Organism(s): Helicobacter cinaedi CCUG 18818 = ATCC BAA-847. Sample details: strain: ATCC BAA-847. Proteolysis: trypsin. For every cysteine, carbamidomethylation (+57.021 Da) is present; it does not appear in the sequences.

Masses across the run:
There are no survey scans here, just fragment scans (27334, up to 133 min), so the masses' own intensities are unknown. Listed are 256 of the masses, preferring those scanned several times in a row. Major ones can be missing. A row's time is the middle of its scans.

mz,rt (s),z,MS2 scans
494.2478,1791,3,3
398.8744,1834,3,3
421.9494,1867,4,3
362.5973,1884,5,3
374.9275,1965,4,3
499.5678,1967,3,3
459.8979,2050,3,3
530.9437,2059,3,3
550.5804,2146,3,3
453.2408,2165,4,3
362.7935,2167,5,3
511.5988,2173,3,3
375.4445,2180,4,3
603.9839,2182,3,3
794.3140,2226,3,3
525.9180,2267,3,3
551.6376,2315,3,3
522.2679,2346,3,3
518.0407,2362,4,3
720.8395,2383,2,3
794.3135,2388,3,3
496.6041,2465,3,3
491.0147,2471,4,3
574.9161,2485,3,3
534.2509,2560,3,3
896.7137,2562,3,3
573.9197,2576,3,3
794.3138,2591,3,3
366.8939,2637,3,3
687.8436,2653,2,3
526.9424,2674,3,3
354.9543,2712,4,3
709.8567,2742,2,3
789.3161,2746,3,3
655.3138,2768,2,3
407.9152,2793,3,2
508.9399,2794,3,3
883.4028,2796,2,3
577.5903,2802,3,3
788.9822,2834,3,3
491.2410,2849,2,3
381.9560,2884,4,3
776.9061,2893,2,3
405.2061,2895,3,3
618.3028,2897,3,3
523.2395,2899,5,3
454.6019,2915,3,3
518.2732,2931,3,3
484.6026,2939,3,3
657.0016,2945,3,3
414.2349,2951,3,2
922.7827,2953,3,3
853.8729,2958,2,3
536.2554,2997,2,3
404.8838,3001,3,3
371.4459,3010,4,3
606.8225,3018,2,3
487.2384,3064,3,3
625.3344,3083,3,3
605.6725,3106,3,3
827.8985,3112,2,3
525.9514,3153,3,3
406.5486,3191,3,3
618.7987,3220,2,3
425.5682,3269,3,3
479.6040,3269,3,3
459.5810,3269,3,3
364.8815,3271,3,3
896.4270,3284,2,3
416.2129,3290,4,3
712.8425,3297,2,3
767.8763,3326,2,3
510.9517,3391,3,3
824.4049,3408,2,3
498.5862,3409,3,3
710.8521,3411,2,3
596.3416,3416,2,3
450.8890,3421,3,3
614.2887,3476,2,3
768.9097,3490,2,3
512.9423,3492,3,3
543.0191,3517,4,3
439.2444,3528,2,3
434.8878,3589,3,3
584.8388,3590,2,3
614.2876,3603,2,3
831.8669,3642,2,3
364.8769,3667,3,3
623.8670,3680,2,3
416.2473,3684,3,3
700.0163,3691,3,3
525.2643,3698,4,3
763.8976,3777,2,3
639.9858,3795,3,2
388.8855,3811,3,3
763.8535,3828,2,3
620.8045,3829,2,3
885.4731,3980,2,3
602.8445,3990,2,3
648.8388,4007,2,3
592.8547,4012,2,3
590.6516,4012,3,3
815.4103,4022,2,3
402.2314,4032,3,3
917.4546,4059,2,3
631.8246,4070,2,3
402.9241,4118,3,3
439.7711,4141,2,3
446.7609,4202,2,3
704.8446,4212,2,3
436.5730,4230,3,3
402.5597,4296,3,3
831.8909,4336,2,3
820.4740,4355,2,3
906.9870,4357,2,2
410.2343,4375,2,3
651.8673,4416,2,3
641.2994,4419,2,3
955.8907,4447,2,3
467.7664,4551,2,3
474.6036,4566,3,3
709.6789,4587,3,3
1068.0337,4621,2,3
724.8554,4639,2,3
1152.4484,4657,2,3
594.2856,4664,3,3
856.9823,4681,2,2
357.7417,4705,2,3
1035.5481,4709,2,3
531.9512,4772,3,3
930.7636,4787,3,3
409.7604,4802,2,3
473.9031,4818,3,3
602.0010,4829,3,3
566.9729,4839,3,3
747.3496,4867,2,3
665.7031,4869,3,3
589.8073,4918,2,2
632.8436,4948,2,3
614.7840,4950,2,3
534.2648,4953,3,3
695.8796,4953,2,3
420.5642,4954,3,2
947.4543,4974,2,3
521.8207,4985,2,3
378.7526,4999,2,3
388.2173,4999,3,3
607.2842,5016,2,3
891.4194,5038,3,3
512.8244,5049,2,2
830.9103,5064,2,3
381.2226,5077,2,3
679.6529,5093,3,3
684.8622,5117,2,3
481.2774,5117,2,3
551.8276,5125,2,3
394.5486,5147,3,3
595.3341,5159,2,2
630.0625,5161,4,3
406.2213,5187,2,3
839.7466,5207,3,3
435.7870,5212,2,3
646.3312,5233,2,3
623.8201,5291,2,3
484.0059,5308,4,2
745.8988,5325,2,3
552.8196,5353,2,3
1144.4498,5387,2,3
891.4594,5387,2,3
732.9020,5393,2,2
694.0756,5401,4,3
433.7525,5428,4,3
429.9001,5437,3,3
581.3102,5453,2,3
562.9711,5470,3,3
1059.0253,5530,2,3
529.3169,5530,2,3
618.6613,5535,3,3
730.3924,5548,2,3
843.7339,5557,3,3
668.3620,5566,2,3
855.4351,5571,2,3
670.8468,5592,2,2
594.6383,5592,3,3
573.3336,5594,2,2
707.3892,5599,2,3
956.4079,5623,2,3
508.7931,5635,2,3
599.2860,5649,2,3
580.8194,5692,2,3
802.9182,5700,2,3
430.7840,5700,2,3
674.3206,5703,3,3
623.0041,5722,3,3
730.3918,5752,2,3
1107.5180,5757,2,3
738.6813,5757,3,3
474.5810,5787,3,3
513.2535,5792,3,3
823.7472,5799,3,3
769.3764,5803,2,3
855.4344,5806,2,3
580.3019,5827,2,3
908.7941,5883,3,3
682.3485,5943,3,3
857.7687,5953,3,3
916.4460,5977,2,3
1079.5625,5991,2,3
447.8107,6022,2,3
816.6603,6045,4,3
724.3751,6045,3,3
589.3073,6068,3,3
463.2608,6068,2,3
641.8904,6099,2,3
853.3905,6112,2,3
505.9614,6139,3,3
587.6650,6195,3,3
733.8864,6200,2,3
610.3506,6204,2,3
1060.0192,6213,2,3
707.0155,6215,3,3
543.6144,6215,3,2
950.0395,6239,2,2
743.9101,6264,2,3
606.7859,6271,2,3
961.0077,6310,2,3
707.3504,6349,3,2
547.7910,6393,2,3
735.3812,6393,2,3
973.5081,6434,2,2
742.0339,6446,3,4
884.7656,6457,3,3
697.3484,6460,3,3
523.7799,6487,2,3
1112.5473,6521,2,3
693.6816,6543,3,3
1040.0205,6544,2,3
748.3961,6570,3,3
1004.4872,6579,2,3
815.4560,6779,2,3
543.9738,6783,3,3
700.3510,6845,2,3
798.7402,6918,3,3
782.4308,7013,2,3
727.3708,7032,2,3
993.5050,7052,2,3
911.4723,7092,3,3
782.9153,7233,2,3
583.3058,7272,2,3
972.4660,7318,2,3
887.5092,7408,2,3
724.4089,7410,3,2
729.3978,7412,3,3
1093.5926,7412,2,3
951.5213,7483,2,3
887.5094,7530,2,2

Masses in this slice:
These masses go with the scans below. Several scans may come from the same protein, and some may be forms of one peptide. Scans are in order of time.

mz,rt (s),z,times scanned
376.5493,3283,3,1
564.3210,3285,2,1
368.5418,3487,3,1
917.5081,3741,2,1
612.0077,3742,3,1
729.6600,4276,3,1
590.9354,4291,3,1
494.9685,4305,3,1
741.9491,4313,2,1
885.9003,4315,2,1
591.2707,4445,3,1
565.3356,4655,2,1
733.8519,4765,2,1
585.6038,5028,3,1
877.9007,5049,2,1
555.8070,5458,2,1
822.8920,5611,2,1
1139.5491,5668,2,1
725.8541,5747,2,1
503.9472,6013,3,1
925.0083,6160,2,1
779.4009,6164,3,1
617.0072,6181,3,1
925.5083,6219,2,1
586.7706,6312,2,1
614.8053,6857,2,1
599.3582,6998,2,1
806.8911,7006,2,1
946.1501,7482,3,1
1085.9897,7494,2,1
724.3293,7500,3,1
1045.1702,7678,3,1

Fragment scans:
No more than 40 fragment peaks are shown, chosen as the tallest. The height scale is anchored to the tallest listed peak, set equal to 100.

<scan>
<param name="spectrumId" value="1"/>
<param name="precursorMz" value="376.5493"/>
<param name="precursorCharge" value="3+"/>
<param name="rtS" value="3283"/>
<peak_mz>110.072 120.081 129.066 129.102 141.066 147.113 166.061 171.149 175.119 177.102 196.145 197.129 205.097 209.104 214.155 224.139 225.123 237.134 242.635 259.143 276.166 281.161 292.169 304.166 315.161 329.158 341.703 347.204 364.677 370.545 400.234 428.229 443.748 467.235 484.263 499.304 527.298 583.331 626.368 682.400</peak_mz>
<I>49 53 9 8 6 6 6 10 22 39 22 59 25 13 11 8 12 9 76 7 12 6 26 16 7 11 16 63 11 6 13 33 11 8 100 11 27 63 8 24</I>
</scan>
Match: QLGFVVHATR (very strong)
Protein: CheW-like protein (HCBAA847_2082, A0AAI8QHZ8)
Fragment matches: 175.119 (y1), 276.166 (y2), 347.204 (y3), 484.263 (y4), 242.635 (y4^2+), 583.331 (y5), 292.169 (y5^2+), 682.400 (y6), 341.703 (y6^2+), 443.748 (y8^2+), 259.143 (y2-NH3), 467.235 (y4-NH3), 224.139 (b2-H2O), 225.123 (b2-NH3), 281.161 (b3-H2O), 428.229 (b4-H2O), 527.298 (b5-H2O), 626.368 (b6-H2O), 214.155 (a2), 370.545 (p-H2O^3+), 177.102 (internal GF-CO), 205.097 (internal GF), 209.104 (internal HA), 237.134 (internal VH), 304.166 (internal GFV), 110.072 (Imm-H), 120.081 (Imm-F)

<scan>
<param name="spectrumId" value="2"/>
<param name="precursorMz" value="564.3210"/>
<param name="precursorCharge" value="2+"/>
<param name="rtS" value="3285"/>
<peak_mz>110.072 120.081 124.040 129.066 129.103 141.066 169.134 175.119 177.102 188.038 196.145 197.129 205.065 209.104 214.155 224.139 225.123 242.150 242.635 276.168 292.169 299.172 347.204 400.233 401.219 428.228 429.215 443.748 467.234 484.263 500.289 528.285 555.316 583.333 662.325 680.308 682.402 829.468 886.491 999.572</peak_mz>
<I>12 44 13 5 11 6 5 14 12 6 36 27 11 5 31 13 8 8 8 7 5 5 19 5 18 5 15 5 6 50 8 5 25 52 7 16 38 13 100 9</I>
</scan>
The same neutral mass as scan 1, at another charge and at about the same time. Shared peaks include scan 1's y1, y2, y3, y4, y5, y5^2+, y6 and y8^2+.
Match: QLGFVVHATR (very strong)
Protein: CheW-like protein (HCBAA847_2082, A0AAI8QHZ8)
Fragment matches: 175.119 (y1), 276.168 (y2), 347.204 (y3), 484.263 (y4), 583.333 (y5), 292.169 (y5^2+), 682.402 (y6), 829.468 (y7), 886.491 (y8), 443.748 (y8^2+), 999.572 (y9), 500.289 (y9^2+), 242.150 (b2), 299.172 (b3), 467.234 (y4-NH3), 224.139 (b2-H2O), 225.123 (b2-NH3), 428.228 (b4-H2O), 429.215 (b4-NH3), 528.285 (b5-NH3), 214.155 (a2), 555.316 (p-H2O^2+), 209.104 (internal HA), 110.072 (Imm-H), 120.081 (Imm-F)

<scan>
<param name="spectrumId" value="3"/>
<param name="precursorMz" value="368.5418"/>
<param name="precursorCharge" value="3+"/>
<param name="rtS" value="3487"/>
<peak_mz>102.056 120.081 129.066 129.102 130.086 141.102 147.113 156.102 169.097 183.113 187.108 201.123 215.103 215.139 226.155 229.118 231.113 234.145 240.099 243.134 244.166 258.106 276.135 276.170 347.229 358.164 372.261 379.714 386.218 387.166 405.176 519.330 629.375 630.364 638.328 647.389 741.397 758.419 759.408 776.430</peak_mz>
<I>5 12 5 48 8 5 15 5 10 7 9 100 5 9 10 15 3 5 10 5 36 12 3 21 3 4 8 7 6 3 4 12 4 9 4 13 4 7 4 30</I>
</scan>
Match: VDIEQFKPK (very strong)
Protein: CheW-like protein (HCBAA847_2082, A0AAI8QHZ8)
Fragment matches: 147.113 (y1), 244.166 (y2), 372.261 (y3), 519.330 (y4), 647.389 (y5), 776.430 (y6), 215.103 (b2), 129.102 (y1-H2O), 130.086 (y1-NH3), 226.155 (y2-H2O), 630.364 (y5-NH3), 758.419 (y6-H2O), 759.408 (y6-NH3), 379.714 (y6-H2O^2+), 187.108 (a2), 358.164 (internal DIE), 387.166 (internal EQF-H2O), 405.176 (internal EQF), 102.056 (Imm-E), 120.081 (Imm-F)

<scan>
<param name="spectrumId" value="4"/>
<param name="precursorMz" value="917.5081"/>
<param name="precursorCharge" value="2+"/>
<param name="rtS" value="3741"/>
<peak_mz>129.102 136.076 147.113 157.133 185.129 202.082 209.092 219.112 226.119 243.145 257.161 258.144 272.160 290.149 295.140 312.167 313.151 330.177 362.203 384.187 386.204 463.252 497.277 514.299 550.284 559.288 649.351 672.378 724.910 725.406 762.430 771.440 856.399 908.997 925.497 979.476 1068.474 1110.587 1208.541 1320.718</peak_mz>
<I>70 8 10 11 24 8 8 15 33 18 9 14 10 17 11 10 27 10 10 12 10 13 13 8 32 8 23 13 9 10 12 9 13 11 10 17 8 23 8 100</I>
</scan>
Match: IASNKPLGQYIVSTGSAK (very strong)
Protein: Molybdopterin biosynthesis protein (HCBAA847_0547, A0AAI8MLF9)
Fragment matches: 147.113 (y1), 362.203 (y4), 463.252 (y5), 550.284 (y6), 649.351 (y7), 762.430 (y8), 925.497 (y9), 1110.587 (y11), 1320.718 (y13), 724.910 (y14^2+), 185.129 (b2), 272.160 (b3), 386.204 (b4), 514.299 (b5), 129.102 (y1-H2O), 497.277 (b5-NH3), 157.133 (a2), 908.997 (p-NH3^2+), 202.082 (internal SN), 243.145 (internal NK), 312.167 (internal SNK-H2O), 330.177 (internal SNK), 559.288 (internal PLGQY), 136.076 (Imm-Y), 725.406 (y14^2+ iso1)
Probably mixed in: FAALSHNDPDYESIQK (2+, m/z 917.94): 219.112 (b2), 290.149 (b3), 856.399 (b8), 979.476 (y8), 1068.474 (b10), 1208.541 (y10)

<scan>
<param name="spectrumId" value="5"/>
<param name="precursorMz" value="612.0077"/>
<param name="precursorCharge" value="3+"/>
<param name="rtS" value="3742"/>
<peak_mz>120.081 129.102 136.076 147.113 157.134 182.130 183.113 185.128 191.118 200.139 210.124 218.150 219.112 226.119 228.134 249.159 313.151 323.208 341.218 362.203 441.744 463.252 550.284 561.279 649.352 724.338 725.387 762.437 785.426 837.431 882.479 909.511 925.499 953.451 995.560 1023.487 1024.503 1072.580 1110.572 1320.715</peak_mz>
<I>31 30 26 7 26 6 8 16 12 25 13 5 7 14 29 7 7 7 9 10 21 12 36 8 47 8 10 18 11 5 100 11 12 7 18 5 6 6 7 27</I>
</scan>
Same neutral mass as scan 4, in a different charge state and at about the same time. Recurring here: that scan's y4, y5, y6, y7, y8, y9, y11 and y13.
Match: IASNKPLGQYIVSTGSAK (very strong)
Protein: Molybdopterin biosynthesis protein (HCBAA847_0547, A0AAI8MLF9)
Fragment matches: 147.113 (y1), 218.150 (y2), 362.203 (y4), 463.252 (y5), 550.284 (y6), 649.352 (y7), 762.437 (y8), 925.499 (y9), 1110.572 (y11), 1320.715 (y13), 185.128 (b2), 909.511 (b9), 1072.580 (b10), 129.102 (y1-H2O), 200.139 (y2-H2O), 157.134 (a2), 136.076 (Imm-Y)
Probably mixed in: QVIPGGVNSPVR (2+, m/z 611.85): 228.134 (b2), 341.218 (b3), 785.426 (y8), 882.479 (y9), 995.560 (y10)

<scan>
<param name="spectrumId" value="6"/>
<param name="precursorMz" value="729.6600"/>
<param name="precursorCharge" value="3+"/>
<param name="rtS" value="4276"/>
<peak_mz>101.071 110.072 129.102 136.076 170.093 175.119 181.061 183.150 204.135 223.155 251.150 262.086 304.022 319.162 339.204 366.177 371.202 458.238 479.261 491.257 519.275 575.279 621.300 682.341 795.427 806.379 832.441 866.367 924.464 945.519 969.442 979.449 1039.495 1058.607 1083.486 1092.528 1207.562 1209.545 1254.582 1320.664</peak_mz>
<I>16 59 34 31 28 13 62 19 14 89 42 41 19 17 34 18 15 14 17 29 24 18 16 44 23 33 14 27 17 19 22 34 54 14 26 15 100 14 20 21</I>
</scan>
Match: NM[Oxidation]PLQMDGSLNYGQYSHSK isolated at M+1 (strong)
Protein: Endolytic murein transglycosylase (mltG, A0ABN0B8C5)
Fragment matches: 371.202 (y3), 458.238 (y4), 621.300 (y5), 806.379 (y7), 969.442 (y8), 1083.486 (y9), 262.086 (b2), 129.102 (y1-H2O), 366.177 (y6-H2O^2+), 1039.495 (b10-CH4SO), 339.204 (internal PLQ), 101.071 (Imm-Q), 110.072 (Imm-H), 136.076 (Imm-Y)
Probably mixed in: HIDIIEMDAASSR (2+, m/z 729.36): 175.119 (y1), 251.150 (b2), 479.261 (b4), 491.257 (y5), 866.367 (y8), 979.449 (y9), 1207.562 (y11)

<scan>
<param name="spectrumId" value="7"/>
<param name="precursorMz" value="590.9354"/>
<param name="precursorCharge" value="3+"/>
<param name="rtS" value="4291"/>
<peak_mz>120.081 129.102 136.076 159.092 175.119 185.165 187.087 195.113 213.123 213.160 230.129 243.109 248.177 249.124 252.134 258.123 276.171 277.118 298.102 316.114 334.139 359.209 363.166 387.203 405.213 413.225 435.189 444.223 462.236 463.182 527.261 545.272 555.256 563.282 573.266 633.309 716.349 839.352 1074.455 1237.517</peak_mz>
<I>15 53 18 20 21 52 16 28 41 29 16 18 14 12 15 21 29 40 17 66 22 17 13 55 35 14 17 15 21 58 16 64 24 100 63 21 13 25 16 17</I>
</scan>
Match: VLAWYDNEM[Oxidation]GYTHR (strong)
Protein: Glyceraldehyde-3-phosphate dehydrogenase (gap, A0AAI8MQ04)
Fragment matches: 175.119 (y1), 413.225 (y3), 633.309 (y5), 213.160 (b2), 716.349 (y6-CH4SO), 1074.455 (y9-CH4SO), 1237.517 (y10-CH4SO), 185.165 (a2), 136.076 (Imm-Y), 159.092 (Imm-W)

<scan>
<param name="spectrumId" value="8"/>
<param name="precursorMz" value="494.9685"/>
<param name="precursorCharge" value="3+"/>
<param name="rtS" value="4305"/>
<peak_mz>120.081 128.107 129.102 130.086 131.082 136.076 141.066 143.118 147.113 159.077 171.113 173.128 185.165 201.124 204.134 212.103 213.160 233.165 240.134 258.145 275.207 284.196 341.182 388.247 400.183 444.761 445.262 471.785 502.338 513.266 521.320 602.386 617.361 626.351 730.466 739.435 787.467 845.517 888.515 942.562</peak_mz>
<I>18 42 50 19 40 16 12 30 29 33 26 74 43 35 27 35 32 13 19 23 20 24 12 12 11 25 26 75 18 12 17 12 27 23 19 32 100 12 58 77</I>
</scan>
Match: ASAVIVPDKTIAIGK (very strong)
Protein: Glyceraldehyde-3-phosphate dehydrogenase (gap, A0AAI8MQ04)
Fragment matches: 147.113 (y1), 204.134 (y2), 602.386 (y6), 845.517 (y8), 942.562 (y9), 471.785 (y9^2+), 521.320 (y10^2+), 159.077 (b2), 129.102 (y1-H2O), 130.086 (y1-NH3), 141.066 (b2-H2O), 212.103 (b3-H2O), 131.082 (a2), 240.134 (internal SAV-H2O), 258.145 (internal SAV), 284.196 (internal AVI), 341.182 (internal PDK), 626.351 (internal PDKTIA)

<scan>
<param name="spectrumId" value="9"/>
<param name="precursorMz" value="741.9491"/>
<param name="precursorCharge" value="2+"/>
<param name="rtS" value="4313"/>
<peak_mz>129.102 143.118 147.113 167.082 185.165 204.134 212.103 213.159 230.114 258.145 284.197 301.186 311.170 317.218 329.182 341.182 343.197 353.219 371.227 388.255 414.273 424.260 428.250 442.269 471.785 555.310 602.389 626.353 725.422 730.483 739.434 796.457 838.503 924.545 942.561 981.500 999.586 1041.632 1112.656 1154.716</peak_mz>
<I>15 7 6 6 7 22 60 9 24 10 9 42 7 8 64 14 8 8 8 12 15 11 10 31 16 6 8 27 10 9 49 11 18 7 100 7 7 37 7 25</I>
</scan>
The same neutral mass as scan 8, at another charge and at about the same time. Recurring here: scan 8's y1, y2, y6, y9 and y9^2+.
Match: ASAVIVPDKTIAIGK (very strong)
Protein: Glyceraldehyde-3-phosphate dehydrogenase (gap, A0AAI8MQ04)
Fragment matches: 147.113 (y1), 204.134 (y2), 317.218 (y3), 388.255 (y4), 602.389 (y6), 730.483 (y7), 942.561 (y9), 471.785 (y9^2+), 1041.632 (y10), 1154.716 (y11), 230.114 (b3), 329.182 (b4), 442.269 (b5), 129.102 (y1-H2O), 371.227 (y4-NH3), 924.545 (y9-H2O), 212.103 (b3-H2O), 311.170 (b4-H2O), 424.260 (b5-H2O), 301.186 (a4), 414.273 (a5), 185.165 (internal VI-CO), 213.159 (internal VI), 258.145 (internal SAV), 284.197 (internal AVI), 341.182 (internal PDK), 555.310 (internal PDKTI), 626.353 (internal PDKTIA)

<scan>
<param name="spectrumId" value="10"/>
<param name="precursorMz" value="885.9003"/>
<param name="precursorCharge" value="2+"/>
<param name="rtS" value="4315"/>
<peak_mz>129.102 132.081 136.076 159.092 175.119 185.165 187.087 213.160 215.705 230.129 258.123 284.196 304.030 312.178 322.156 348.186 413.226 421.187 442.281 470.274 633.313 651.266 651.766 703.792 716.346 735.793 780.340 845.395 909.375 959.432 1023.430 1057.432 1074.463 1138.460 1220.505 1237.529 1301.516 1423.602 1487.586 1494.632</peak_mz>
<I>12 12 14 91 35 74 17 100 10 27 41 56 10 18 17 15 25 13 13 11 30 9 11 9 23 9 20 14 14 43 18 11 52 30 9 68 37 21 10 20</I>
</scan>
Same neutral mass as scan 7, in a different charge state and at about the same time. The peaks in common include scan 7's b2, y1, y3 and y5.
Match: VLAWYDNEM[Oxidation]GYTHR (very strong)
Protein: Glyceraldehyde-3-phosphate dehydrogenase (gap, A0AAI8MQ04)
Fragment matches: 175.119 (y1), 312.178 (y2), 413.226 (y3), 633.313 (y5), 780.340 (y6), 909.375 (y7), 1023.430 (y8), 1138.460 (y9), 1301.516 (y10), 651.266 (y10^2+), 1487.586 (y11), 213.160 (b2), 284.196 (b3), 470.274 (b4), 716.346 (y6-CH4SO), 959.432 (y8-CH4SO), 1074.463 (y9-CH4SO), 1237.529 (y10-CH4SO), 1423.602 (y11-CH4SO), 735.793 (y11-NH3^2+), 1494.632 (y12-CH4SO), 845.395 (b7-NH3), 185.165 (a2), 442.281 (a4), 230.129 (internal AW-CO), 258.123 (internal AW), 421.187 (internal AWY), 136.076 (Imm-Y), 159.092 (Imm-W), 651.766 (y10^2+ iso1)

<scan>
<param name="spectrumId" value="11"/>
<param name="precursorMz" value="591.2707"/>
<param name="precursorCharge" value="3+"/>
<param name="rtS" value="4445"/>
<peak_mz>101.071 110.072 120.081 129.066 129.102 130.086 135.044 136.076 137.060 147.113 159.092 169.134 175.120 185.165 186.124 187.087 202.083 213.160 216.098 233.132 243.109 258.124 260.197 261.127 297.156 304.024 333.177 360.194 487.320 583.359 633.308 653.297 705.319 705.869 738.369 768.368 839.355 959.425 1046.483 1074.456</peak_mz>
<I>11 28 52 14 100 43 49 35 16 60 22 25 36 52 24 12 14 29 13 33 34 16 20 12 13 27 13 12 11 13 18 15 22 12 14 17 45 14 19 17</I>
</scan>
Match: VLAWYDNEM[Oxidation]GYTHR isolated at M+1 (very weak)
Protein: Glyceraldehyde-3-phosphate dehydrogenase (gap, A0AAI8MQ04), if the peptide is right
Fragment matches: 175.120 (y1), 633.308 (y5), 213.160 (b2), 1074.456 (y9-CH4SO), 185.165 (a2), 110.072 (Imm-H), 136.076 (Imm-Y), 159.092 (Imm-W)

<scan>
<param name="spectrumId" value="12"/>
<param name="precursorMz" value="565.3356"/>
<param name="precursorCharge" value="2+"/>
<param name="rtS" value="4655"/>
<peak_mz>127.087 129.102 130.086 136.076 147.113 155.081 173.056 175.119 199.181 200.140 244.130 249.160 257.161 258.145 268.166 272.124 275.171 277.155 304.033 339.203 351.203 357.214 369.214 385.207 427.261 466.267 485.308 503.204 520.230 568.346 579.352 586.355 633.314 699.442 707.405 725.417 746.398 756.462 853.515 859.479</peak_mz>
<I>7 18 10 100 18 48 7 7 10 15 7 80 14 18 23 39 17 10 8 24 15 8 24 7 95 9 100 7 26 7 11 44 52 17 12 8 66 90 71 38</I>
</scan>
Match: LYPGITPLQK (very strong)
Protein: Molybdopterin biosynthesis protein (HCBAA847_0547, A0AAI8MLF9)
Fragment matches: 147.113 (y1), 275.171 (y2), 485.308 (y4), 586.355 (y5), 699.442 (y6), 756.462 (y7), 853.515 (y8), 427.261 (y8^2+), 277.155 (b2), 129.102 (y1-H2O), 130.086 (y1-NH3), 257.161 (y2-H2O), 258.145 (y2-NH3), 568.346 (y5-H2O), 249.160 (a2), 127.087 (internal PG-CO), 155.081 (internal PG), 268.166 (internal PGI), 339.203 (internal PLQ), 369.214 (internal PGIT), 466.267 (internal PGITP), 579.352 (internal PGITPL), 136.076 (Imm-Y)
Probably mixed in: DGVILINCAR (2+, m/z 565.80): 173.056 (b2), 175.119 (y1), 272.124 (b3), 385.207 (b4), 520.230 (y4), 633.314 (y5), 725.417 (b7), 746.398 (y6), 859.479 (y7)

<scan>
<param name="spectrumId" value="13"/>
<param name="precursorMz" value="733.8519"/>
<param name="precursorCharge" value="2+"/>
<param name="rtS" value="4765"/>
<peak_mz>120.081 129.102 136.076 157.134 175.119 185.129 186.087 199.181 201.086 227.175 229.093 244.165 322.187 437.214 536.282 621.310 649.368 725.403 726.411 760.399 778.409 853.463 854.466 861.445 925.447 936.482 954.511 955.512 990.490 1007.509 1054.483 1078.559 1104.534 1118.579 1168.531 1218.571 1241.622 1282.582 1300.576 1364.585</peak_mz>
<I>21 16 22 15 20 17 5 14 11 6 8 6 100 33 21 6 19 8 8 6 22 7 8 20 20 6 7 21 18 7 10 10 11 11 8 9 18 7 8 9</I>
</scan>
Match: IANNEM[Oxidation]ELVDFR (very strong)
Protein: CheW-like protein (HCBAA847_2082, A0AAI8QHZ8)
Fragment matches: 175.119 (y1), 322.187 (y2), 437.214 (y3), 536.282 (y4), 649.368 (y5), 778.409 (y6), 925.447 (y7), 1054.483 (y8), 1168.531 (y9), 1282.582 (y10), 185.129 (b2), 760.399 (y6-H2O), 861.445 (y7-CH4SO), 990.490 (y8-CH4SO), 1104.534 (y9-CH4SO), 1218.571 (y10-CH4SO), 157.134 (a2), 186.087 (internal AN), 229.093 (internal NN), 120.081 (Imm-F)

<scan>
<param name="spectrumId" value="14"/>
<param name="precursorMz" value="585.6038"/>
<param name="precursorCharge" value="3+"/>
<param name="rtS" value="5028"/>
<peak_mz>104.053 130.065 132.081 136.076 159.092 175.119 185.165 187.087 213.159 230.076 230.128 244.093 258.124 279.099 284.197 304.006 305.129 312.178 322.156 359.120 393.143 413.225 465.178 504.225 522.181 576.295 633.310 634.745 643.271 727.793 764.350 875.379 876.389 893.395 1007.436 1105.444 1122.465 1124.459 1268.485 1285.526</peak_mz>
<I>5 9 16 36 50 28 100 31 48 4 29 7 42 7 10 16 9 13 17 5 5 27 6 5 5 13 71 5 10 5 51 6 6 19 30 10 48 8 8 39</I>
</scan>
Compared with scan 7, this peptide measures about 15.99 Da lighter. Shared peaks include that scan's b2, y1, y3 and y5.
Match: VLAWYDNEMGYTHR (very strong)
Protein: Glyceraldehyde-3-phosphate dehydrogenase (gap, A0AAI8MQ04)
Fragment matches: 175.119 (y1), 312.178 (y2), 413.225 (y3), 633.310 (y5), 764.350 (y6), 893.395 (y7), 1007.436 (y8), 504.225 (y8^2+), 1122.465 (y9), 1285.526 (y10), 643.271 (y10^2+), 213.159 (b2), 284.197 (b3), 875.379 (y7-H2O), 727.793 (y11-NH3^2+), 185.165 (a2), 230.076 (internal DN), 230.128 (internal AW-CO), 244.093 (internal NE), 258.124 (internal AW), 279.099 (internal YD), 359.120 (internal DNE), 393.143 (internal YDN), 465.178 (internal WYD), 522.181 (internal YDNE), 104.053 (Imm-M), 136.076 (Imm-Y), 159.092 (Imm-W), 876.389 (y7-H2O iso1)

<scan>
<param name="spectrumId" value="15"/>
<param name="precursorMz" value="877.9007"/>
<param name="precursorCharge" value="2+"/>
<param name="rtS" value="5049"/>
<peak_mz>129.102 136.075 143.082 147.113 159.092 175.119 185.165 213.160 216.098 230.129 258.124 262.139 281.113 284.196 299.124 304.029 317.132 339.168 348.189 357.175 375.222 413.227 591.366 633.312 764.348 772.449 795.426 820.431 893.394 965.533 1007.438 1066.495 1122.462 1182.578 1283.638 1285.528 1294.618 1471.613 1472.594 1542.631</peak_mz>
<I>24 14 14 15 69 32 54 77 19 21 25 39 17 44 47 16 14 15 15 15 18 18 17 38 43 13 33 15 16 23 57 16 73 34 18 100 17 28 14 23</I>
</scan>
The same neutral mass as scan 14, in a different charge state and at about the same time. Recurring here: scan 14's y1, y3, y5, y6, y7, y8, y9 and y10.
Match: VLAWYDNEMGYTHR (very strong)
Protein: Glyceraldehyde-3-phosphate dehydrogenase (gap, A0AAI8MQ04)
Fragment matches: 175.119 (y1), 413.227 (y3), 633.312 (y5), 764.348 (y6), 893.394 (y7), 1007.438 (y8), 1122.462 (y9), 1285.528 (y10), 1471.613 (y11), 1542.631 (y12), 213.160 (b2), 284.196 (b3), 185.165 (a2), 230.129 (internal AW-CO), 258.124 (internal AW), 136.075 (Imm-Y), 159.092 (Imm-W)

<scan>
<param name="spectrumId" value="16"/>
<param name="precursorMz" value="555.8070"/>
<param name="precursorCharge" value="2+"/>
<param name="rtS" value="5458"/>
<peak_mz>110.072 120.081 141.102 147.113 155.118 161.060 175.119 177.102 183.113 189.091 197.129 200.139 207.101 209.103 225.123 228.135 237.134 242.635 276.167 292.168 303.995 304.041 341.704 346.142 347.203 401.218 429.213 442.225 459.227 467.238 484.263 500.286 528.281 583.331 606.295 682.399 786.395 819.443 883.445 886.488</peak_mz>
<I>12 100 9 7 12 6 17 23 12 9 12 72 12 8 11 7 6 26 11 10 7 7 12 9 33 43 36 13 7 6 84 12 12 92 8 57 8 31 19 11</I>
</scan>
Against scan 1, this peptide measures about 17.03 Da lighter. Recurring here: scan 1's y1, y2, y3, y4, y5, y5^2+, y6 and y6^2+.
Match: [Gln->pyro-Glu]-QLGFVVHATR (very strong)
Protein: CheW-like protein (HCBAA847_2082, A0AAI8QHZ8)
Fragment matches: 175.119 (y1), 276.167 (y2), 347.203 (y3), 484.263 (y4), 583.331 (y5), 292.168 (y5^2+), 682.399 (y6), 341.704 (y6^2+), 886.488 (y8), 500.286 (y9^2+), 225.123 (b2), 429.213 (b4), 528.281 (b5), 467.238 (y4-NH3), 197.129 (a2), 401.218 (a4), 209.103 (internal HA), 237.134 (internal VH), 110.072 (Imm-H), 120.081 (Imm-F)

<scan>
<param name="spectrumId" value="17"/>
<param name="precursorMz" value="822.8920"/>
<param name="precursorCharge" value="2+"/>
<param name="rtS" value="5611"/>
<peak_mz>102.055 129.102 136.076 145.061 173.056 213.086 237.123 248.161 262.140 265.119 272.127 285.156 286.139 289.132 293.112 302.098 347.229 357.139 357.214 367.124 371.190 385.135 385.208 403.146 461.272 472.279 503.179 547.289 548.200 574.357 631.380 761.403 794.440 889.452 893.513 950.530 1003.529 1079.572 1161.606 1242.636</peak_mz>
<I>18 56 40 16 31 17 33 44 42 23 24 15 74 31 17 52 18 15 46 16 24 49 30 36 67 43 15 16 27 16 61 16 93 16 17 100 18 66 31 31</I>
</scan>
Match: N[Deamidated]GETYEGVYGINVTK (very strong)
Protein: CheW-like protein (HCBAA847_2082, A0AAI8QHZ8)
Fragment matches: 248.161 (y2), 347.229 (y3), 461.272 (y4), 574.357 (y5), 631.380 (y6), 794.440 (y7), 893.513 (y8), 950.530 (y9), 1079.572 (y10), 1242.636 (y11), 173.056 (b2), 302.098 (b3), 403.146 (b4), 129.102 (y1-H2O), 385.135 (b4-H2O), 548.200 (b5-H2O), 145.061 (a2), 237.123 (internal TY-CO), 265.119 (internal TY), 285.156 (internal GIN), 286.139 (internal EGV), 293.112 (internal YE), 102.055 (Imm-E), 136.076 (Imm-Y)

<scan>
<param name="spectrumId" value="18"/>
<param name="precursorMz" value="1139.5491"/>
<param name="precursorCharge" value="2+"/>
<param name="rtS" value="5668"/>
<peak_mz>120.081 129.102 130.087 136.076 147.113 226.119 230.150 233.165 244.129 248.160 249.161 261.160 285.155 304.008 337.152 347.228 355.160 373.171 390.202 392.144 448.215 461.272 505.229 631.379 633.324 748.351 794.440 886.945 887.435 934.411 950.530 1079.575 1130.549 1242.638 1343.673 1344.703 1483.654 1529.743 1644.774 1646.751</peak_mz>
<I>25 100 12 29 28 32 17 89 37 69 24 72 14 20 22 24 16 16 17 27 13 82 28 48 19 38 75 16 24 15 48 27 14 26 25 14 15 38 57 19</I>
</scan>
Match: LFEDKN[Deamidated]GETYEGVYGINVTK isolated at M+1 (strong)
Protein: CheW-like protein (HCBAA847_2082, A0AAI8QHZ8)
Fragment matches: 147.113 (y1), 248.160 (y2), 347.228 (y3), 461.272 (y4), 631.379 (y6), 794.440 (y7), 950.530 (y9), 1079.575 (y10), 1242.638 (y11), 1343.673 (y12), 1529.743 (y14), 1644.774 (y15), 886.945 (y16^2+), 261.160 (b2), 390.202 (b3), 505.229 (b4), 633.324 (b5), 748.351 (b6), 934.411 (b8), 1483.654 (b13), 129.102 (y1-H2O), 130.087 (y1-NH3), 230.150 (y2-H2O), 233.165 (a2), 244.129 (internal DK), 285.155 (internal GIN), 355.160 (internal EDK-H2O), 373.171 (internal EDK), 392.144 (internal FED), 448.215 (internal YGIN), 120.081 (Imm-F), 136.076 (Imm-Y)

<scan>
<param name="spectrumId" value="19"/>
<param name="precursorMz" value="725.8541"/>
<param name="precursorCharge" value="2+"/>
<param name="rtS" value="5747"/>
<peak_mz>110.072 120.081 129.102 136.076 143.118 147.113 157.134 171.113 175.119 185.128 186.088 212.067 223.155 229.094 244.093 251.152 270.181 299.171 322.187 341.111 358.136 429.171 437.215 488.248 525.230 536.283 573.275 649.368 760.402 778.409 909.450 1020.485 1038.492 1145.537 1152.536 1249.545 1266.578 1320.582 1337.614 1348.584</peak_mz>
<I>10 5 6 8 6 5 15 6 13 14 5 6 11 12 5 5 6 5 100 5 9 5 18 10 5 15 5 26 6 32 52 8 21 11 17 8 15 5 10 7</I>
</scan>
Relative to scan 13, the neutral mass is about 16.00 Da lighter. Recurring here: that scan's b2, y1, y2, y3, y4, y5 and y6. Shifted by that mass: that scan's y7 to 909.450, y8 to 1038.492, y9 to 1152.536, y10 to 1266.578.
Match: IANNEMELVDFR (very strong)
Protein: CheW-like protein (HCBAA847_2082, A0AAI8QHZ8)
Fragment matches: 175.119 (y1), 322.187 (y2), 437.215 (y3), 536.283 (y4), 649.368 (y5), 778.409 (y6), 909.450 (y7), 1038.492 (y8), 1152.536 (y9), 1266.578 (y10), 1337.614 (y11), 185.128 (b2), 299.171 (b3), 760.402 (y6-H2O), 1020.485 (y8-H2O), 1249.545 (y10-NH3), 1320.582 (y11-NH3), 525.230 (b5-NH3), 157.134 (a2), 186.088 (internal AN), 229.094 (internal NN), 244.093 (internal NE), 358.136 (internal NNE), 429.171 (internal ANNE), 120.081 (Imm-F)

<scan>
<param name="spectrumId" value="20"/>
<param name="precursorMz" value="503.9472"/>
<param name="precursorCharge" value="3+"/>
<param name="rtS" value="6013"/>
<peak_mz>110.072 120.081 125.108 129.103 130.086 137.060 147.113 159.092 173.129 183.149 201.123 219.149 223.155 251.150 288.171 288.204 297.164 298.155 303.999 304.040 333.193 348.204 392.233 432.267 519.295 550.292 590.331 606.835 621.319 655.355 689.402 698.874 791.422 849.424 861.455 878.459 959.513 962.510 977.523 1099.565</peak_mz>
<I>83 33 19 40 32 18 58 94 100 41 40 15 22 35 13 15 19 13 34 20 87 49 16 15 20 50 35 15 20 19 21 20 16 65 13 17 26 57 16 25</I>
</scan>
Match: LSPLHICVASVWK (very strong)
Protein: Molybdopterin biosynthesis protein (HCBAA847_0547, A0AAI8MLF9)
Fragment matches: 147.113 (y1), 333.193 (y2), 432.267 (y3), 519.295 (y4), 590.331 (y5), 689.402 (y6), 849.424 (y7), 962.510 (y8), 1099.565 (y9), 550.292 (y9^2+), 606.835 (y10^2+), 655.355 (y11^2+), 698.874 (y12^2+), 201.123 (b2), 129.103 (y1-H2O), 130.086 (y1-NH3), 173.129 (a2), 223.155 (internal LH-CO), 251.150 (internal LH), 348.204 (internal PLH), 621.319 (internal PLHIC), 110.072 (Imm-H), 159.092 (Imm-W)

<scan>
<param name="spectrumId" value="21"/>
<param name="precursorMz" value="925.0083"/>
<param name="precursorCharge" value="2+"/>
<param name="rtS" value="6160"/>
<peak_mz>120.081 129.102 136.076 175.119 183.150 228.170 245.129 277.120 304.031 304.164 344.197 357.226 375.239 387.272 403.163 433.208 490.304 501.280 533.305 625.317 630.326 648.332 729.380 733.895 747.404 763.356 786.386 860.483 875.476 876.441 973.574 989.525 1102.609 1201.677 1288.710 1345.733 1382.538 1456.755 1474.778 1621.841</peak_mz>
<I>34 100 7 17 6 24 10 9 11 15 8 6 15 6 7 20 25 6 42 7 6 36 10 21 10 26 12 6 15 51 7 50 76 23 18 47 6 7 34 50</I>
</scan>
Match: VKFEGSVLILDDSSIAR (very strong)
Protein: CheW-like protein (HCBAA847_2082, A0AAI8QHZ8)
Fragment matches: 175.119 (y1), 533.305 (y5), 763.356 (y7), 876.441 (y8), 989.525 (y9), 1102.609 (y10), 1288.710 (y12), 1345.733 (y13), 1474.778 (y14), 1621.841 (y15), 875.476 (y16^2+), 228.170 (b2), 375.239 (b3), 648.332 (b6), 747.404 (b7), 860.483 (b8), 973.574 (b9), 1201.677 (b11), 1456.755 (y14-H2O), 357.226 (b3-H2O), 630.326 (b6-H2O), 277.120 (internal FE), 120.081 (Imm-F)

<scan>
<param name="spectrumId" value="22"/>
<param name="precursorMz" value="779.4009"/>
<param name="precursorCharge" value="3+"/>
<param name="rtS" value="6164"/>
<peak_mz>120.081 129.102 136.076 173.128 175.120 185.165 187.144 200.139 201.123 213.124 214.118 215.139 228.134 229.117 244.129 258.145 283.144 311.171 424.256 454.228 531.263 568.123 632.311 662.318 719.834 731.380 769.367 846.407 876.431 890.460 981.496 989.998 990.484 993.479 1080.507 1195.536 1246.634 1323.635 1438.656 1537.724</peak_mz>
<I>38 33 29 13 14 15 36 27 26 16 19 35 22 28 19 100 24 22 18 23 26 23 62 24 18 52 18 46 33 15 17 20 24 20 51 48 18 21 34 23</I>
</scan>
Match: SGLVNITIVDKDSFDVTNQNR isolated at M+1 (strong)
Protein: Molybdopterin biosynthesis protein (HCBAA847_0547, A0AAI8MLF9)
Fragment matches: 175.120 (y1), 531.263 (y4), 632.311 (y5), 731.380 (y6), 846.407 (y7), 993.479 (y8), 1080.507 (y9), 1195.536 (y10), 1323.635 (y11), 662.318 (y11^2+), 1438.656 (y12), 719.834 (y12^2+), 1537.724 (y13), 769.367 (y13^2+), 876.431 (y15^2+), 989.998 (y17^2+), 258.145 (b3), 454.228 (b5-NH3), 173.128 (internal VT-CO), 187.144 (internal IT-CO), 200.139 (internal NI-CO), 201.123 (internal VT), 214.118 (internal VN), 215.139 (internal IT), 228.134 (internal NI), 244.129 (internal DK), 120.081 (Imm-F)

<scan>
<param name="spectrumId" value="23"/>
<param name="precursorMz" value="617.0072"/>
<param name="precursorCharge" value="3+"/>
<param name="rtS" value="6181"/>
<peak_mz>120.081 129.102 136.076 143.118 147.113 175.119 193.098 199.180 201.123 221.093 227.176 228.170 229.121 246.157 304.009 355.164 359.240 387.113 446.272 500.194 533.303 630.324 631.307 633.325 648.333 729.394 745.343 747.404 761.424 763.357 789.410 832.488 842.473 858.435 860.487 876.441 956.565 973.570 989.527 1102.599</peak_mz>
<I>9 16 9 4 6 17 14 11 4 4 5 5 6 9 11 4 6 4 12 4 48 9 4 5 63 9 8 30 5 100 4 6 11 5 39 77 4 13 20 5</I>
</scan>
The same neutral mass as scan 21, at another charge and at about the same time. The peaks in common include scan 21's b8, b9, y1, y5, y7, y8, y9 and y10.
Match: VKFEGSVLILDDSSIAR (very strong)
Protein: CheW-like protein (HCBAA847_2082, A0AAI8QHZ8)
Fragment matches: 175.119 (y1), 246.157 (y2), 359.240 (y3), 446.272 (y4), 533.303 (y5), 763.357 (y7), 876.441 (y8), 989.527 (y9), 1102.599 (y10), 228.170 (b2), 648.333 (b6), 747.404 (b7), 860.487 (b8), 973.570 (b9), 745.343 (y7-H2O), 858.435 (y8-H2O), 630.324 (b6-H2O), 631.307 (b6-NH3), 729.394 (b7-H2O), 842.473 (b8-H2O), 832.488 (a8), 199.180 (internal LI-CO), 201.123 (internal SI), 227.176 (internal LI), 120.081 (Imm-F)

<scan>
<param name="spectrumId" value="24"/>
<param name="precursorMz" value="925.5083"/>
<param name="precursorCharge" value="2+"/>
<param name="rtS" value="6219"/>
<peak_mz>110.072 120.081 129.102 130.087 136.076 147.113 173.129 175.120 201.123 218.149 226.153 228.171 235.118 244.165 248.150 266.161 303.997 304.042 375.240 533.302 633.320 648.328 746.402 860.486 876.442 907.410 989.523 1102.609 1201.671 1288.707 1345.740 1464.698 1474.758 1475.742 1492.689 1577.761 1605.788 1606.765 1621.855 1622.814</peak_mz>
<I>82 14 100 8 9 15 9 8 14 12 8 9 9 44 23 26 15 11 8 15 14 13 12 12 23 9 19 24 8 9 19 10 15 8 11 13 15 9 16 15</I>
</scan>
Match: VKFEGSVLILDDSSIAR isolated at M+1 (very strong)
Protein: CheW-like protein (HCBAA847_2082, A0AAI8QHZ8)
Fragment matches: 175.120 (y1), 533.302 (y5), 876.442 (y8), 989.523 (y9), 1102.609 (y10), 1288.707 (y12), 1345.740 (y13), 1474.758 (y14), 1621.855 (y15), 228.171 (b2), 375.240 (b3), 648.328 (b6), 860.486 (b8), 1201.671 (b11), 120.081 (Imm-F)

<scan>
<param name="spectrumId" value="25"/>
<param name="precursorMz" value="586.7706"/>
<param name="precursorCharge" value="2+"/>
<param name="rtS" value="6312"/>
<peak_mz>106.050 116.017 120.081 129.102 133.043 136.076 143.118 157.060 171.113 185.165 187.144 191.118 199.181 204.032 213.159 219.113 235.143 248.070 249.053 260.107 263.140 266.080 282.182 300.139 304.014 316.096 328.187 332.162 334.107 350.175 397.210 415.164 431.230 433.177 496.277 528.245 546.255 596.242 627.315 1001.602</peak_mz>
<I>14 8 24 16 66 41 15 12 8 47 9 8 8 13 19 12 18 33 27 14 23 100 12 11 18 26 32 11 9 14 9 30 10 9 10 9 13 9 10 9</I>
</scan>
Match: LVDMSVYVCS (very strong)
Protein: Glyceraldehyde-3-phosphate dehydrogenase (gap, A0AAI8MQ04)
Fragment matches: 106.050 (y1), 266.080 (y2), 213.159 (b2), 328.187 (b3), 546.255 (b5), 248.070 (y2-H2O), 528.245 (b5-H2O), 627.315 (b6-H2O), 185.165 (a2), 235.143 (internal VY-CO), 260.107 (internal VC), 263.140 (internal VY), 316.096 (internal DMS-H2O), 334.107 (internal DMS), 433.177 (internal VDMS), 133.043 (Imm-C(cam)), 136.076 (Imm-Y)

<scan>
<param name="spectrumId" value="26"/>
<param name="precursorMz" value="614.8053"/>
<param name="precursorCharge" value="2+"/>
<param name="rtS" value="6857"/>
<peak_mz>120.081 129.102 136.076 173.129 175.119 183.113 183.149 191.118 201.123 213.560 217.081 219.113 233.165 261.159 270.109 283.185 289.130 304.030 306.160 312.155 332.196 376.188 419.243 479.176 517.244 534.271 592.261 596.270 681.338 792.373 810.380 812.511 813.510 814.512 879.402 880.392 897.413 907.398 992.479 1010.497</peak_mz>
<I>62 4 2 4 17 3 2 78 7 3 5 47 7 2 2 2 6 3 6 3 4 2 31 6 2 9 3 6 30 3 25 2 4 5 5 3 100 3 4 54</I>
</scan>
Match: AFLSEFDIMR (very strong)
Protein: Molybdopterin biosynthesis protein (HCBAA847_0547, A0AAI8MLF9)
Fragment matches: 175.119 (y1), 306.160 (y2), 419.243 (y3), 534.271 (y4), 681.338 (y5), 897.413 (y7), 1010.497 (y8), 219.113 (b2), 332.196 (b3), 289.130 (y2-NH3), 517.244 (y4-NH3), 792.373 (y6-H2O), 879.402 (y7-H2O), 880.392 (y7-NH3), 992.479 (y8-H2O), 191.118 (a2), 173.129 (internal LS-CO), 183.113 (internal LS-H2O), 201.123 (internal LS), 217.081 (internal SE), 233.165 (internal FL-CO), 261.159 (internal FL), 376.188 (internal FDI), 479.176 (internal SEFD), 120.081 (Imm-F)

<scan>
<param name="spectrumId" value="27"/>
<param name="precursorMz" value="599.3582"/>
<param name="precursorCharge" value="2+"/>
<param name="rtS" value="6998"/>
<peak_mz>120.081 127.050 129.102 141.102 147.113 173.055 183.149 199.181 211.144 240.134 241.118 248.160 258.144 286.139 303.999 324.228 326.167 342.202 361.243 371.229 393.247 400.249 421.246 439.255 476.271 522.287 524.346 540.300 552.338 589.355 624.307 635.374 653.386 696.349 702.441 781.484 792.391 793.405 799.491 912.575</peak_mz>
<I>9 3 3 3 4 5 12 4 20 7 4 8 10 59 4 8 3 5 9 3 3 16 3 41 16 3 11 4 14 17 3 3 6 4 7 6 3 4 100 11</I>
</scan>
Match: GDILPLIDLTK (very strong)
Protein: CheW-like protein (HCBAA847_2082, A0AAI8QHZ8)
Fragment matches: 147.113 (y1), 248.160 (y2), 361.243 (y3), 476.271 (y4), 589.355 (y5), 702.441 (y6), 799.491 (y7), 400.249 (y7^2+), 912.575 (y8), 173.055 (b2), 286.139 (b3), 129.102 (y1-H2O), 781.484 (y7-H2O), 258.144 (a3), 183.149 (internal LP-CO), 211.144 (internal LP), 324.228 (internal ILP), 342.202 (internal DIL), 439.255 (internal DILP), 552.338 (internal PLIDL), 653.386 (internal PLIDLT)

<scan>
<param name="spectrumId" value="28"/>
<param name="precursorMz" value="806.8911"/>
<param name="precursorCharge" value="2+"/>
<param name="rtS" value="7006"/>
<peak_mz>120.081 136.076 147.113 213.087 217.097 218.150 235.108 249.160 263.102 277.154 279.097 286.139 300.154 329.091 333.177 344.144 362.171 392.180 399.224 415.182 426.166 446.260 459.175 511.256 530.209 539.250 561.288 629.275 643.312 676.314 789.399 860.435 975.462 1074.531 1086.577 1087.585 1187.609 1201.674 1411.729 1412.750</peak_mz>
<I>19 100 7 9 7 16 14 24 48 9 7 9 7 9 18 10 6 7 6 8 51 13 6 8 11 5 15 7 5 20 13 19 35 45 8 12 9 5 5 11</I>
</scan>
Match: FDYIVDAIDDIDAK (very strong)
Protein: Molybdopterin biosynthesis protein (HCBAA847_0547, A0AAI8MLF9)
Fragment matches: 147.113 (y1), 218.150 (y2), 333.177 (y3), 446.260 (y4), 561.288 (y5), 676.314 (y6), 789.399 (y7), 860.435 (y8), 975.462 (y9), 1074.531 (y10), 1187.609 (y11), 263.102 (b2), 426.166 (b3), 539.250 (b4), 235.108 (a2), 511.256 (a4), 249.160 (internal YI-CO), 277.154 (internal YI), 279.097 (internal DY), 286.139 (internal VDA), 300.154 (internal DAI), 344.144 (internal IDD), 392.180 (internal DYI), 399.224 (internal IVDA), 415.182 (internal DAID), 459.175 (internal DDID), 120.081 (Imm-F), 136.076 (Imm-Y)

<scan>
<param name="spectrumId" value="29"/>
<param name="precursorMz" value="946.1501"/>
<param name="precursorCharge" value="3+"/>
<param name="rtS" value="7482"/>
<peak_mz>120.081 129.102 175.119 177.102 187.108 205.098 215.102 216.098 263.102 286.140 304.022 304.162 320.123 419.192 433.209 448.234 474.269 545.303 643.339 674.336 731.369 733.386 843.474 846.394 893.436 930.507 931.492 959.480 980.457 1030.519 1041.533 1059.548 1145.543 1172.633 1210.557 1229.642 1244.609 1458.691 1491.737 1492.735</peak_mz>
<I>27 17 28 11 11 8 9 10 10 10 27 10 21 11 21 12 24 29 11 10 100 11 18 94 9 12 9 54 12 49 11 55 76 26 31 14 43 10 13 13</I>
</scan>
Match: KLLCNTLSEIGFDVVDAIDGEAGLER isolated at M+2 (very strong)
Protein: CheW-like protein (HCBAA847_2082, A0AAI8QHZ8)
Fragment matches: 175.119 (y1), 304.162 (y2), 474.269 (y4), 545.303 (y5), 731.369 (y7), 846.394 (y8), 959.480 (y9), 1030.519 (y10), 1145.543 (y11), 1244.609 (y12), 1458.691 (y14), 843.474 (b7), 930.507 (b8), 1059.548 (b9), 1172.633 (b10), 1229.642 (b11), 1491.737 (b13), 1041.533 (b9-H2O), 177.102 (internal GF-CO), 187.108 (internal DV-CO), 205.098 (internal GF), 215.102 (internal DV), 216.098 (internal NT), 263.102 (internal FD), 286.140 (internal VDA), 320.123 (internal GFD), 419.192 (internal GFDV), 433.209 (internal IGFD), 120.081 (Imm-F), 1492.735 (b13 iso1)

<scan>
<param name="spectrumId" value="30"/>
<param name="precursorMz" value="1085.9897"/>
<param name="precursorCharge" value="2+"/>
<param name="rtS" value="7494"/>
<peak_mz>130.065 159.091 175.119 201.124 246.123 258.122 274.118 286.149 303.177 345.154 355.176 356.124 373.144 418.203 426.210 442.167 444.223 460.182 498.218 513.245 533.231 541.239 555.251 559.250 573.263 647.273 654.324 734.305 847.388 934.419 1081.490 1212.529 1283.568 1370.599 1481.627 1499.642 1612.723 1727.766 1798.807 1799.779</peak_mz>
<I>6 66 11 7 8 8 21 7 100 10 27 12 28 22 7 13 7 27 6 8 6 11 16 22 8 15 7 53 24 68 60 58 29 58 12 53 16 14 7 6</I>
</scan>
Match: VSWADIESAMFSLSNDDQR (very strong)
Protein: CheW-like protein (HCBAA847_2082, A0AAI8QHZ8)
Fragment matches: 175.119 (y1), 303.177 (y2), 418.203 (y3), 533.231 (y4), 647.273 (y5), 734.305 (y6), 847.388 (y7), 934.419 (y8), 1081.490 (y9), 1212.529 (y10), 1283.568 (y11), 1370.599 (y12), 1499.642 (y13), 1612.723 (y14), 444.223 (b4), 559.250 (b5), 286.149 (y2-NH3), 1481.627 (y13-H2O), 355.176 (b3-H2O), 426.210 (b4-H2O), 654.324 (b6-H2O), 201.124 (internal SL), 246.123 (internal SW-CO), 258.122 (internal WA), 274.118 (internal SW), 345.154 (internal SWA), 460.182 (internal SWAD), 159.091 (Imm-W)

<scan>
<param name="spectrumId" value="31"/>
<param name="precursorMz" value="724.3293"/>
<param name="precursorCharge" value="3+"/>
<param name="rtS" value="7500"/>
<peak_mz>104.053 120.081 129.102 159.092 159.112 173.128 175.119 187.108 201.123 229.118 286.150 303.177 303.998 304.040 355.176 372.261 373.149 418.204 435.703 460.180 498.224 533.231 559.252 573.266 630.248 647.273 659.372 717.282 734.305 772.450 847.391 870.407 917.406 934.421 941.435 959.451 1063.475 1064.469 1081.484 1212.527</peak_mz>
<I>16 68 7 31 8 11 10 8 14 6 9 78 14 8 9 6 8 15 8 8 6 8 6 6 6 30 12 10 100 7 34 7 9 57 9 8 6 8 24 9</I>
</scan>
Same neutral mass as scan 30, in a different charge state and at about the same time. The peaks in common include that scan's y3, y4, y5, y6, y7, y8, y9 and y10.
Match: VSWADIESAMFSLSNDDQR (very strong)
Protein: CheW-like protein (HCBAA847_2082, A0AAI8QHZ8)
Fragment matches: 175.119 (y1), 303.177 (y2), 418.204 (y3), 533.231 (y4), 647.273 (y5), 734.305 (y6), 847.391 (y7), 934.421 (y8), 1081.484 (y9), 1212.527 (y10), 187.108 (b2), 559.252 (b5), 959.451 (b9), 286.150 (y2-NH3), 630.248 (y5-NH3), 717.282 (y6-NH3), 1063.475 (y9-H2O), 1064.469 (y9-NH3), 355.176 (b3-H2O), 870.407 (b8-H2O), 941.435 (b9-H2O), 159.112 (a2), 173.128 (internal SL-CO), 201.123 (internal SL), 229.118 (internal DI), 373.149 (internal WAD), 460.180 (internal SWAD), 104.053 (Imm-M), 120.081 (Imm-F), 159.092 (Imm-W)

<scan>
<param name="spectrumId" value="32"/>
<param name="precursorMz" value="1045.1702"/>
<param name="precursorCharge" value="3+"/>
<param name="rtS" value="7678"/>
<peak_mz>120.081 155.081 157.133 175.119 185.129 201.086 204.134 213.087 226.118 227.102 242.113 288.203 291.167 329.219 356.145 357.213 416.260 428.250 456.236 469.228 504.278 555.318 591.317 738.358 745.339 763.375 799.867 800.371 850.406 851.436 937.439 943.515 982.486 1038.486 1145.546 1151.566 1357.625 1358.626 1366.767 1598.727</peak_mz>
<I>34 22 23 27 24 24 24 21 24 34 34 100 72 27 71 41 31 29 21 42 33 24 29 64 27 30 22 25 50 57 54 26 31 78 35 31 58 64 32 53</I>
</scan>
Match: VSGIVAYPEEIFETPGSPDYMLGMFDLR (strong)
Protein: CheW-like protein (HCBAA847_2082, A0AAI8QHZ8)
Fragment matches: 175.119 (y1), 288.203 (y2), 738.358 (y6), 851.436 (y7), 982.486 (y8), 1145.546 (y9), 1357.625 (y11), 1598.727 (y14), 799.867 (y14^2+), 357.213 (b4), 226.118 (b3-H2O), 329.219 (a4), 242.113 (internal PGS), 356.145 (internal PEE), 469.228 (internal PEEI), 745.339 (internal PEEIFE), 120.081 (Imm-F), 800.371 (y14^2+ iso1), 1358.626 (y11 iso1)

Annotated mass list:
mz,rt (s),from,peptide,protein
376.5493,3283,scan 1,QLGFVVHATR,CheW-like protein (A0AAI8QHZ8)
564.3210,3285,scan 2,QLGFVVHATR,CheW-like protein (A0AAI8QHZ8)
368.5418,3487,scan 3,VDIEQFKPK,CheW-like protein (A0AAI8QHZ8)
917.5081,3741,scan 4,IASNKPLGQYIVSTGSAK,Molybdopterin biosynthesis protein (A0AAI8MLF9)
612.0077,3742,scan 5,IASNKPLGQYIVSTGSAK,Molybdopterin biosynthesis protein (A0AAI8MLF9)
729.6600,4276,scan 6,NM[Oxidation]PLQMDGSLNYGQYSHSK isolated at M+1,mltG
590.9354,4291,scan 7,VLAWYDNEM[Oxidation]GYTHR,gap
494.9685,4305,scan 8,ASAVIVPDKTIAIGK,gap
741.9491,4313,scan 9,ASAVIVPDKTIAIGK,gap
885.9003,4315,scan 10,VLAWYDNEM[Oxidation]GYTHR,gap
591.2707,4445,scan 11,VLAWYDNEM[Oxidation]GYTHR isolated at M+1 (only a guess),"gap, if the peptide is right"
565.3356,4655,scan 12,LYPGITPLQK,Molybdopterin biosynthesis protein (A0AAI8MLF9)
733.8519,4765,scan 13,IANNEM[Oxidation]ELVDFR,CheW-like protein (A0AAI8QHZ8)
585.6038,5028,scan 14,VLAWYDNEMGYTHR,gap
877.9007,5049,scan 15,VLAWYDNEMGYTHR,gap
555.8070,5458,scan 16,[Gln->pyro-Glu]-QLGFVVHATR,CheW-like protein (A0AAI8QHZ8)
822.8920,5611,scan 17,N[Deamidated]GETYEGVYGINVTK,CheW-like protein (A0AAI8QHZ8)
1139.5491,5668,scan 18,LFEDKN[Deamidated]GETYEGVYGINVTK isolated at M+1,CheW-like protein (A0AAI8QHZ8)
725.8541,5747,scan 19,IANNEMELVDFR,CheW-like protein (A0AAI8QHZ8)
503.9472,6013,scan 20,LSPLHICVASVWK,Molybdopterin biosynthesis protein (A0AAI8MLF9)
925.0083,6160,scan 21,VKFEGSVLILDDSSIAR,CheW-like protein (A0AAI8QHZ8)
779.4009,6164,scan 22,SGLVNITIVDKDSFDVTNQNR isolated at M+1,Molybdopterin biosynthesis protein (A0AAI8MLF9)
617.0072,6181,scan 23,VKFEGSVLILDDSSIAR,CheW-like protein (A0AAI8QHZ8)
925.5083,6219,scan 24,VKFEGSVLILDDSSIAR isolated at M+1,CheW-like protein (A0AAI8QHZ8)
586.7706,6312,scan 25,LVDMSVYVCS,gap
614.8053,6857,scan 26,AFLSEFDIMR,Molybdopterin biosynthesis protein (A0AAI8MLF9)
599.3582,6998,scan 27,GDILPLIDLTK,CheW-like protein (A0AAI8QHZ8)
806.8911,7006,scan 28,FDYIVDAIDDIDAK,Molybdopterin biosynthesis protein (A0AAI8MLF9)
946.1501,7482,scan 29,KLLCNTLSEIGFDVVDAIDGEAGLER isolated at M+2,CheW-like protein (A0AAI8QHZ8)
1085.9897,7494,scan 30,VSWADIESAMFSLSNDDQR,CheW-like protein (A0AAI8QHZ8)
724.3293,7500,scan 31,VSWADIESAMFSLSNDDQR,CheW-like protein (A0AAI8QHZ8)
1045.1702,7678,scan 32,VSGIVAYPEEIFETPGSPDYMLGMFDLR,CheW-like protein (A0AAI8QHZ8)

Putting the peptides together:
- Scans 1, 2, 3, 13, 16, 17, 18, 19, 21, 23, 24, 27, 29, 30, 31 and 32: 10 peptides of CheW-like protein (HCBAA847_2082, A0AAI8QHZ8). These scans cover residues 11-81, 106-115, 120-138 and 176-227 of its 317 residues.
- Scans 4, 5, 12, 20, 22, 26 and 28: 6 peptides of Molybdopterin biosynthesis protein (HCBAA847_0547, A0AAI8MLF9). These scans cover residues 46-66, 84-93, 98-121, 127-144 and 146-158 of its 227 residues.
- Scans 7, 8, 9, 10, 14, 15 and 25: 3 peptides of Glyceraldehyde-3-phosphate dehydrogenase (gap, A0AAI8MQ04). These scans cover residues 290-304 and 308-331 of its 331 residues. Scan 11 may belong here too.